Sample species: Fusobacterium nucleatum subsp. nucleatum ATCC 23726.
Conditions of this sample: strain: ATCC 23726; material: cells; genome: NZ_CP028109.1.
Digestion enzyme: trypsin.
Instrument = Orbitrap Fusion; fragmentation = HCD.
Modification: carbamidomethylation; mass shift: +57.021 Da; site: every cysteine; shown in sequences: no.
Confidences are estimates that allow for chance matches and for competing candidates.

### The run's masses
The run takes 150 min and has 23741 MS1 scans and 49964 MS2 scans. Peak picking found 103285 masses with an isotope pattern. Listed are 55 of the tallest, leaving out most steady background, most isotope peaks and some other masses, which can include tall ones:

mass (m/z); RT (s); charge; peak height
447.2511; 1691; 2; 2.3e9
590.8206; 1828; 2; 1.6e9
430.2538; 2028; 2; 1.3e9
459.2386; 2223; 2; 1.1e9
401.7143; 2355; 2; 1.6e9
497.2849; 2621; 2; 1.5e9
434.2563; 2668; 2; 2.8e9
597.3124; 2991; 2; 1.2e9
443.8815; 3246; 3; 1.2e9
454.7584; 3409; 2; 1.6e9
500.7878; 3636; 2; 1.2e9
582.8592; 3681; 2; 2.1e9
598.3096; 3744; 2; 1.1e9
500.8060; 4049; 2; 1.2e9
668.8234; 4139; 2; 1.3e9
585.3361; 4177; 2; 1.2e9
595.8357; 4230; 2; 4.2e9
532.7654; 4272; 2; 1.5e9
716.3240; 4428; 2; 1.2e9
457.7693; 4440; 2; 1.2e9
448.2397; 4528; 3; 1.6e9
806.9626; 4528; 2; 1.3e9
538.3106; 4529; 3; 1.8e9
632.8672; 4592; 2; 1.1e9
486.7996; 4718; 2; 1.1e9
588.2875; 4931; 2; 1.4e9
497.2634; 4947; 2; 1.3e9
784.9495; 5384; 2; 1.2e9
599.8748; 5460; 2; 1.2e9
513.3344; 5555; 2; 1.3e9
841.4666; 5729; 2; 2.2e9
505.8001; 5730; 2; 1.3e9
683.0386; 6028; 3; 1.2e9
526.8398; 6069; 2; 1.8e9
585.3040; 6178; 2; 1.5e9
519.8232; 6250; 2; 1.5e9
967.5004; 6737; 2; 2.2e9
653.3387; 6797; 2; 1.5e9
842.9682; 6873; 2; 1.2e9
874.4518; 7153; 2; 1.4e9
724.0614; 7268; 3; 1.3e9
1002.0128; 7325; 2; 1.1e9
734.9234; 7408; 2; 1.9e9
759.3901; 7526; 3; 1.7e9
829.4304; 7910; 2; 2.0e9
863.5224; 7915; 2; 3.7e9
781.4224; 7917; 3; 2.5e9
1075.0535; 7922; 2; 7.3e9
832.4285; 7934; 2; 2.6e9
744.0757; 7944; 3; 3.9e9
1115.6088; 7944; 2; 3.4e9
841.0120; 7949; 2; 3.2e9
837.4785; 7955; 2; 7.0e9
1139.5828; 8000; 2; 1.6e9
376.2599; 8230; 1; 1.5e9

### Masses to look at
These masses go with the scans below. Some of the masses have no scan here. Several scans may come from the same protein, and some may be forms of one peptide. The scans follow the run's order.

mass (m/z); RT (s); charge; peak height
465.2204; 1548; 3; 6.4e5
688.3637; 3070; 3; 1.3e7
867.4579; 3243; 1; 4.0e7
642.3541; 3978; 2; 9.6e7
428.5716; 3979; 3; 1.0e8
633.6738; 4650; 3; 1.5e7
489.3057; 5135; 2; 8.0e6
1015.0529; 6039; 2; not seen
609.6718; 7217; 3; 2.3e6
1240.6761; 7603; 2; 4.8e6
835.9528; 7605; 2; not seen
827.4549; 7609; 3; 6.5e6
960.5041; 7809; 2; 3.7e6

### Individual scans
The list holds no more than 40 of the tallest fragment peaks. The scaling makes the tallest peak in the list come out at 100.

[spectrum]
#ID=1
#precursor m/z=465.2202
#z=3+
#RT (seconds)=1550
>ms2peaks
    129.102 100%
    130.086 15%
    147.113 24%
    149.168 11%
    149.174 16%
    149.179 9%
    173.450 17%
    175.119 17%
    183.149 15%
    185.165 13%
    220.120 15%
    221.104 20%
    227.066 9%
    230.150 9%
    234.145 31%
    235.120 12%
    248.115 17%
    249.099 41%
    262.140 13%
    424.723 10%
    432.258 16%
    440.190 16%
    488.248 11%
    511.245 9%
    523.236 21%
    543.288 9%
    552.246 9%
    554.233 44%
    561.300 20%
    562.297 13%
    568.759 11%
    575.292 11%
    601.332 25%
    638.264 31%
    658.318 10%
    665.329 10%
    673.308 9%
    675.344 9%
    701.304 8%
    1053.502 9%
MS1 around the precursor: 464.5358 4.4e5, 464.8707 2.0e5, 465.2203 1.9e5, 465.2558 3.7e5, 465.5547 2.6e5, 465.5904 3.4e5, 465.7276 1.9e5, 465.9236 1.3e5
Proposed sequence: EDGRNFNEERK
Confidence: high, 99%
Next best: none in contention
Source protein: Multifunctional fusion protein (rph, D5RCS6)
Annotated peaks: 129.102 is y1-H2O, 130.086 is y1-NH3, 147.113 is y1, 227.066 is b2-H2O, 432.258 is y3, 440.190 is b4-H2O, 543.288 is y4-H2O, 554.233 is b5-H2O, 561.300 is y4, 575.292 is y9^2, 658.318 is y5-NH3, 675.344 is y5, 701.304 is b6-H2O

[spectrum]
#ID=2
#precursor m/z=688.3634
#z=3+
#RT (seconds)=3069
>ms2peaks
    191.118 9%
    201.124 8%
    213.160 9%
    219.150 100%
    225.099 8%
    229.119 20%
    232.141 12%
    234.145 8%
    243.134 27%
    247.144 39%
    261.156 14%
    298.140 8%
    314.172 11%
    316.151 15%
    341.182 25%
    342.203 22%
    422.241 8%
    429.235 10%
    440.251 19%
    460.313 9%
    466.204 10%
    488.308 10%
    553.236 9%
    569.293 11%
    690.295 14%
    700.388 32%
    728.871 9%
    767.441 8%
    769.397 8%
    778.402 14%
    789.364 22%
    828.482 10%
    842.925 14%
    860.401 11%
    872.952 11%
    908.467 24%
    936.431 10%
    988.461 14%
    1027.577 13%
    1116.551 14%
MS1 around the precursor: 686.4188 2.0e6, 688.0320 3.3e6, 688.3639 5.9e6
Proposed sequence: no reliable match

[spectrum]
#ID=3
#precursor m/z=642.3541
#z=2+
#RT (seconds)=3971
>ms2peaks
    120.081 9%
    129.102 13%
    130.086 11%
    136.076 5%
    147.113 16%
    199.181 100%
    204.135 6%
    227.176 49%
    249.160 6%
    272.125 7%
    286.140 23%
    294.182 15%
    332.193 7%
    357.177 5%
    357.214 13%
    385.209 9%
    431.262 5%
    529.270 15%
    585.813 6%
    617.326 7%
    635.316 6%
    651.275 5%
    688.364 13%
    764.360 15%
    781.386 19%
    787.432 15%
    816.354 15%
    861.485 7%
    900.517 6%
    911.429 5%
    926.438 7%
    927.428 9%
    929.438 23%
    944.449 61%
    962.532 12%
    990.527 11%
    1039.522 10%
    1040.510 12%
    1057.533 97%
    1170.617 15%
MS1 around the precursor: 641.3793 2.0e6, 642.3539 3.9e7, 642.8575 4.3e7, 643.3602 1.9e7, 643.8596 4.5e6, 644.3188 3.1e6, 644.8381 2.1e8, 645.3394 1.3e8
Proposed sequence: IIIYSRDEFK
Confidence: high, 99%
Next best: none in contention
Source protein: UDP-N-acetylglucosamine 4,6-dehydratase (pseB, D5RFG3)
Annotated peaks: 120.081 is Imm-F, 129.102 is y1-H2O, 130.086 is y1-NH3, 136.076 is Imm-Y, 147.113 is y1, 199.181 is a2, 227.176 is b2, 294.182 is y2, 529.270 is y8^2, 585.813 is y9^2, 764.360 is y6-NH3, 781.386 is y6, 861.485 is b7, 926.438 is y7-H2O, 927.428 is y7-NH3, 944.449 is y7, 962.532 is a8, 990.527 is b8, 1039.522 is y8-H2O, 1040.510 is y8-NH3, 1057.533 is y8, 1170.617 is y9

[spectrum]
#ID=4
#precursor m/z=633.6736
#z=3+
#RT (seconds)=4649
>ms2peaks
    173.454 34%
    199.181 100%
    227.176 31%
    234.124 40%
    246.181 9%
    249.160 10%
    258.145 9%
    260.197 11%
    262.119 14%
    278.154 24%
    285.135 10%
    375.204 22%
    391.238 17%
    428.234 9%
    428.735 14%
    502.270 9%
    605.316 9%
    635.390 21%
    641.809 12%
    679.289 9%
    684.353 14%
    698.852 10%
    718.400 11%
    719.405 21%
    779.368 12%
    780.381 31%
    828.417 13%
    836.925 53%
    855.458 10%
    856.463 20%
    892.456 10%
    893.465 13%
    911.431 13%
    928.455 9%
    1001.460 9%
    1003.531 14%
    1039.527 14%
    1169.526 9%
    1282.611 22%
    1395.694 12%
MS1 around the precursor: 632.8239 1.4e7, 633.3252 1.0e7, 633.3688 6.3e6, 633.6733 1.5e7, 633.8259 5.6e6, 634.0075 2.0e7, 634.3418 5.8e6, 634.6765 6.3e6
Compared with scan 3, the neutral mass is about 615.31 Da heavier. Recurring here: that scan's b2. Moved by the same mass, divided by the ion's charge: that scan's y8^2 to 836.925 (y13^2 here), y9^2 to 893.465 (y14^2 here).
Proposed sequence: IIIYSRDEFKQDLMK
Confidence: fairly high, 90%
Next best: none in contention
Source protein: UDP-N-acetylglucosamine 4,6-dehydratase (pseB, D5RFG3)
Annotated peaks: 199.181 is a2, 227.176 is b2, 278.154 is y2, 391.238 is y3, 698.852 is y11^2, 780.381 is y12^2, 828.417 is y13-NH3^2, 836.925 is y13^2, 892.456 is y7-NH3, 893.465 is y14^2

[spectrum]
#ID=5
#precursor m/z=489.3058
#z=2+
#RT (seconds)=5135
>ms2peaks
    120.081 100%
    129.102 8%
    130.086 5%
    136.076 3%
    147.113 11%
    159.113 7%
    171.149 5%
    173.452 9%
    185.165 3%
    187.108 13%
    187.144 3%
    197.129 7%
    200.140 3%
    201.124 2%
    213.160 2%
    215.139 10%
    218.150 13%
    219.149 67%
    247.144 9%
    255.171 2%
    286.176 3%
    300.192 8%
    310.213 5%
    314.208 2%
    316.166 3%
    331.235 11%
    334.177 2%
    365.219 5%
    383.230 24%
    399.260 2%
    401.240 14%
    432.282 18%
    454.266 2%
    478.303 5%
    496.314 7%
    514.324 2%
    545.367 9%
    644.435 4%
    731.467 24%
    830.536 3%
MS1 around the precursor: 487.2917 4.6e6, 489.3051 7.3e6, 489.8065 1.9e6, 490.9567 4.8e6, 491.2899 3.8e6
Proposed sequence: FVSVITLAK
Confidence: high, 99%
Next best: none in contention
Source protein: Multifunctional fusion protein (rph, D5RCS6)
Annotated peaks: 120.081 is Imm-F, 129.102 is y1-H2O, 130.086 is y1-NH3, 147.113 is y1, 159.113 is internal VS-CO, 185.165 is internal VI-CO, 187.108 is internal VS, 187.144 is internal IT-CO, 197.129 is internal IT-H2O, 200.140 is y2-H2O, 201.124 is y2-NH3, 213.160 is internal VI, 215.139 is internal IT, 218.150 is y2, 219.149 is a2, 247.144 is b2, 286.176 is internal VSV, 300.192 is internal SVI, 314.208 is y3-NH3, 316.166 is b3-H2O, 331.235 is y3, 334.177 is b3, 399.260 is internal VSVI, 401.240 is internal SVIT, 432.282 is y4, 545.367 is y5, 644.435 is y6, 731.467 is y7, 830.536 is y8

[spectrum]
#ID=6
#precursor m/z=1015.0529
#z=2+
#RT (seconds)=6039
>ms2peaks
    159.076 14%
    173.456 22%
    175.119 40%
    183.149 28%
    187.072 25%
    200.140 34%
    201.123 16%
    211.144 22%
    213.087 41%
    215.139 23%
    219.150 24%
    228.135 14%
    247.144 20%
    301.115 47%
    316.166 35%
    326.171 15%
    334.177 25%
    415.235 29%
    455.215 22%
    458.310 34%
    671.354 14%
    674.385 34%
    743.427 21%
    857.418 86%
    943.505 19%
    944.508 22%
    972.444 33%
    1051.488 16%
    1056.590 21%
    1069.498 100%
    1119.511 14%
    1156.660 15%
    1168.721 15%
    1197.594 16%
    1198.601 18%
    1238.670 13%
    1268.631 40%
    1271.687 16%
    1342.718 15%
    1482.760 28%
Proposed sequence: FVSVITLAKPN(deam)GEVYSFR as its M+1 isotope
Confidence: medium, 70%
Next best: none in contention
Source protein: Multifunctional fusion protein (rph, D5RCS6), if the peptide is right
Annotated peaks: 159.076 is internal GE-CO, 175.119 is y1, 187.072 is internal GE, 200.140 is internal AK, 213.087 is internal PN(deam), 215.139 is internal IT, 219.150 is a2, 247.144 is b2, 316.166 is b3-H2O, 334.177 is b3, 415.235 is b4-H2O, 671.354 is y5, 857.418 is y7, 972.444 is y8, 1051.488 is y9-H2O, 1069.498 is y9, 1197.594 is y10, 1198.601 is y10 M+1, 1268.631 is y11, 1482.760 is y13

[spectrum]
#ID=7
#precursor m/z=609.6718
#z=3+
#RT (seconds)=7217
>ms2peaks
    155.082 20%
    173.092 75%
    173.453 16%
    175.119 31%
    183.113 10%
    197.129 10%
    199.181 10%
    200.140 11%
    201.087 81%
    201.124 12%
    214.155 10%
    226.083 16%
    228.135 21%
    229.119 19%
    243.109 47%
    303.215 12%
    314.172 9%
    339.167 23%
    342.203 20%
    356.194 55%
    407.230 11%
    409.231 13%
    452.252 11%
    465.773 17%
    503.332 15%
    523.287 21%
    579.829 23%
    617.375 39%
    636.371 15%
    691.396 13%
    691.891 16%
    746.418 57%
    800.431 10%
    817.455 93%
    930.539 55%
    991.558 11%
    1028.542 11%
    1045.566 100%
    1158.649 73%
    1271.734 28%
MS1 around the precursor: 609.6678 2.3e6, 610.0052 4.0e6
Proposed sequence: AELNQLLDLAENSIKR
Confidence: fairly high, 95%
Next best: none in contention
Source protein: Multifunctional fusion protein (rph, D5RCS6)
Annotated peaks: 173.092 is a2, 175.119 is y1, 183.113 is internal SI-H2O, 200.140 is y3-NH3^2, 201.087 is b2, 201.124 is internal SI, 228.135 is internal LN, 229.119 is internal LD, 243.109 is internal NQ, 303.215 is y2, 314.172 is b3, 342.203 is internal LLD, 356.194 is internal LNQ, 409.231 is y7^2, 465.773 is y8^2, 503.332 is y4, 523.287 is y9^2, 579.829 is y10^2, 617.375 is y5, 636.371 is y11^2, 691.396 is y12-H2O^2, 691.891 is y12-NH3^2, 746.418 is y6, 800.431 is y7-NH3, 817.455 is y7, 930.539 is y8, 1028.542 is y9-NH3, 1045.566 is y9, 1158.649 is y10, 1271.734 is y11

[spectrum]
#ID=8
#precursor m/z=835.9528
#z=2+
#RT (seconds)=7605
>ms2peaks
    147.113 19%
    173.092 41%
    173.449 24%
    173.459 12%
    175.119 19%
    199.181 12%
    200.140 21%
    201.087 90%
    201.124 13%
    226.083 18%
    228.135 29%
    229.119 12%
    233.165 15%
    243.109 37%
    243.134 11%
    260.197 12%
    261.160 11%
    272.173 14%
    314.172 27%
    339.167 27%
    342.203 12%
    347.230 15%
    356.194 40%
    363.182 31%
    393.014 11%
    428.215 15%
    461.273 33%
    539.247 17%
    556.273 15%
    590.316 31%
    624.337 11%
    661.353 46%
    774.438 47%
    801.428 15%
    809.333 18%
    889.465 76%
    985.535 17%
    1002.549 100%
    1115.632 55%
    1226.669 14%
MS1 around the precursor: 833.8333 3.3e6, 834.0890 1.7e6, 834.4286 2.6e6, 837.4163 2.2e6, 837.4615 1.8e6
Compared with scan 7, this peptide measures about 156.10 Da lighter. Recurring here: scan 7's b2 and b3. Moved by the same mass: that scan's y2 to 147.113 (y1 here), y4 to 347.230 (y3 here), y5 to 461.273 (y4 here), y6 to 590.316 (y5 here), y7 to 661.353 (y6 here).
Proposed sequence: AELNQLLDLAENSIK
Confidence: high, 99%
Next best: none in contention
Source protein: Multifunctional fusion protein (rph, D5RCS6)
Annotated peaks: 147.113 is y1, 173.092 is a2, 200.140 is internal LN-CO, 201.087 is b2, 201.124 is internal SI, 228.135 is internal LN, 229.119 is internal LD, 243.109 is internal NQ, 243.134 is internal EL, 260.197 is y2, 314.172 is b3, 342.203 is internal LLD, 347.230 is y3, 356.194 is internal LNQ, 428.215 is b4, 461.273 is y4, 539.247 is b5-NH3, 556.273 is b5, 590.316 is y5, 661.353 is y6, 774.438 is y7, 889.465 is y8, 1002.549 is y9, 1115.632 is y10, 1226.669 is y11-NH3

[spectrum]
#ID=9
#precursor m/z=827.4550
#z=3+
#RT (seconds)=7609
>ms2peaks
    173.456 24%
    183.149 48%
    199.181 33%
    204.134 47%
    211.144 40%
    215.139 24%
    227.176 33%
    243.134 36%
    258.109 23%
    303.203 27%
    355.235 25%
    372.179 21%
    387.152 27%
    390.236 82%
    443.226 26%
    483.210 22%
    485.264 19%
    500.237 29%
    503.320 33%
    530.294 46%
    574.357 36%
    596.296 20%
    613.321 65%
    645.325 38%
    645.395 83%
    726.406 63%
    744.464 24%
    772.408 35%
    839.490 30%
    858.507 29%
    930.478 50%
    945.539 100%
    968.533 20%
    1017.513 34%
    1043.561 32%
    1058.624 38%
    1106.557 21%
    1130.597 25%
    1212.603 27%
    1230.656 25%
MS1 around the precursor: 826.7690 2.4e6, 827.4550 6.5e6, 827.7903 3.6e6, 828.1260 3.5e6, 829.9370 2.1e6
Proposed sequence: LLQEEILEEDPLISNVAAISVGK
Confidence: high, 99%
Next best: none in contention
Source protein: Multifunctional fusion protein (rph, D5RCS6)
Annotated peaks: 183.149 is internal PL-CO, 199.181 is a2, 204.134 is y2, 211.144 is internal PL, 215.139 is internal EI-CO, 227.176 is b2, 243.134 is internal EI, 258.109 is internal QE, 303.203 is y3, 355.235 is b3, 372.179 is internal EEI, 387.152 is internal QEE, 390.236 is y4, 485.264 is internal EEIL, 500.237 is internal LQEE, 503.320 is y5, 574.357 is y6, 596.296 is b5-NH3, 613.321 is b5, 645.395 is y7, 726.406 is b6, 744.464 is y8, 839.490 is b7, 858.507 is y9, 945.539 is y10, 968.533 is b8, 1058.624 is y11, 1212.603 is b10

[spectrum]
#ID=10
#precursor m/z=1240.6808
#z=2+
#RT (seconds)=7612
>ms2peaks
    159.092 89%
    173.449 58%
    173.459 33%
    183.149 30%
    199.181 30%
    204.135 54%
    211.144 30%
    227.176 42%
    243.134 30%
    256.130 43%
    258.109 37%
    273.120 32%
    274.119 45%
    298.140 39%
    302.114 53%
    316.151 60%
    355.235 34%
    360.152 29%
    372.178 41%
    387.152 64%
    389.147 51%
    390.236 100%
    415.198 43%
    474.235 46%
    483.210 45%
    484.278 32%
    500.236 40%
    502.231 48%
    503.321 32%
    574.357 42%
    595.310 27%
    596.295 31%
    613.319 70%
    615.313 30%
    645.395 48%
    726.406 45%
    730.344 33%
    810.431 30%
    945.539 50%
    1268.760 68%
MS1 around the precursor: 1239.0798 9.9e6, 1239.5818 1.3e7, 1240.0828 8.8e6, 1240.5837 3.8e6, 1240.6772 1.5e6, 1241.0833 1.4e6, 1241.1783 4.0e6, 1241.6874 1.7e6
Same neutral mass as scan 9, in a different charge state and at about the same time. Shared peaks include that scan's b5, b6, y2, y4, y5, y6, y7 and y10.
Proposed sequence: LLQEEILEEDPLISNVAAISVGK
Confidence: high, 99%
Next best: none in contention
Source protein: Multifunctional fusion protein (rph, D5RCS6)
Annotated peaks: 199.181 is a2, 204.135 is y2, 227.176 is b2, 355.235 is b3, 372.178 is internal EEI, 387.152 is internal QEE, 390.236 is y4, 484.278 is b4, 500.236 is internal LQEE, 503.321 is y5, 574.357 is y6, 595.310 is b5-H2O, 596.295 is b5-NH3, 613.319 is b5, 645.395 is y7, 726.406 is b6, 945.539 is y10, 1268.760 is y13

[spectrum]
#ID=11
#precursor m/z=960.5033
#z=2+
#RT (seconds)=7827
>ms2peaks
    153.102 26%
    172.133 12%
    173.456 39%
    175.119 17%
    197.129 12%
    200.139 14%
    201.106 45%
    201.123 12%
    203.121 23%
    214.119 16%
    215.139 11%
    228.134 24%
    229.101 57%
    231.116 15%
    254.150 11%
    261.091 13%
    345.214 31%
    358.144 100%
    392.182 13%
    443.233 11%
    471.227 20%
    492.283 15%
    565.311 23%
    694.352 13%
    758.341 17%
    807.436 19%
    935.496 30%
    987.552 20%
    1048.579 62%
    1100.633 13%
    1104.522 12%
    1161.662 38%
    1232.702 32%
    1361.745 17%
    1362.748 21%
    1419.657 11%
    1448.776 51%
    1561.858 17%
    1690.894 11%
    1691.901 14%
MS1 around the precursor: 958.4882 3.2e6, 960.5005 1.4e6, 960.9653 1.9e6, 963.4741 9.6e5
Proposed sequence: PMEISEAILQLEYLNR as its M+1 isotope
Confidence: fairly high, 90%
Next best: none in contention
Source protein: Ribosome hibernation promoting factor (raiA, D5RD85)
Annotated peaks: 175.119 is y1, 200.139 is internal LN-CO, 201.106 is a2, 201.123 is internal IS, 228.134 is internal LN, 229.101 is b2, 261.091 is internal ME, 358.144 is b3, 443.233 is a4, 471.227 is b4, 565.311 is y4, 694.352 is y5, 758.341 is b7, 807.436 is y6, 935.496 is y7, 1048.579 is y8, 1161.662 is y9, 1232.702 is y10, 1361.745 is y11, 1362.748 is y11 M+1, 1448.776 is y12, 1561.858 is y13, 1690.894 is y14, 1691.901 is y14 M+1

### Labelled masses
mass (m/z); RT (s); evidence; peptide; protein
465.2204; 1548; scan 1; EDGRNFNEERK; rph
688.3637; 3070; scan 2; unknown; -
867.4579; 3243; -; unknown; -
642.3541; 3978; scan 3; IIIYSRDEFK; pseB
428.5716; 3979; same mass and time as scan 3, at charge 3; IIIYSRDEFK; pseB
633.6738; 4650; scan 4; IIIYSRDEFKQDLMK; pseB
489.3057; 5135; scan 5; FVSVITLAK; rph
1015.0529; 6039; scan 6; FVSVITLAKPN(deam)GEVYSFR as its M+1 isotope (uncertain); rph, if the peptide is right
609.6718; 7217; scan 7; AELNQLLDLAENSIKR; rph
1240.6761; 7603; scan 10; LLQEEILEEDPLISNVAAISVGK; rph
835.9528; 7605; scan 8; AELNQLLDLAENSIK; rph
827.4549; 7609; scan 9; LLQEEILEEDPLISNVAAISVGK; rph
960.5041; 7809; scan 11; PMEISEAILQLEYLNR as its M+1 isotope; raiA

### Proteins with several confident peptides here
- Scans 1, 5, 7, 8, 9 and 10: 5 peptides of Multifunctional fusion protein (rph, D5RCS6). These scans cover residues 4-14, 145-167, 213-228 and 357-365 of its 434 residues. Scan 6 may belong here too.
- Scans 3 and 4: 2 peptides of UDP-N-acetylglucosamine 4,6-dehydratase (pseB, D5RFG3). These scans cover residues 33-47 of its 336 residues.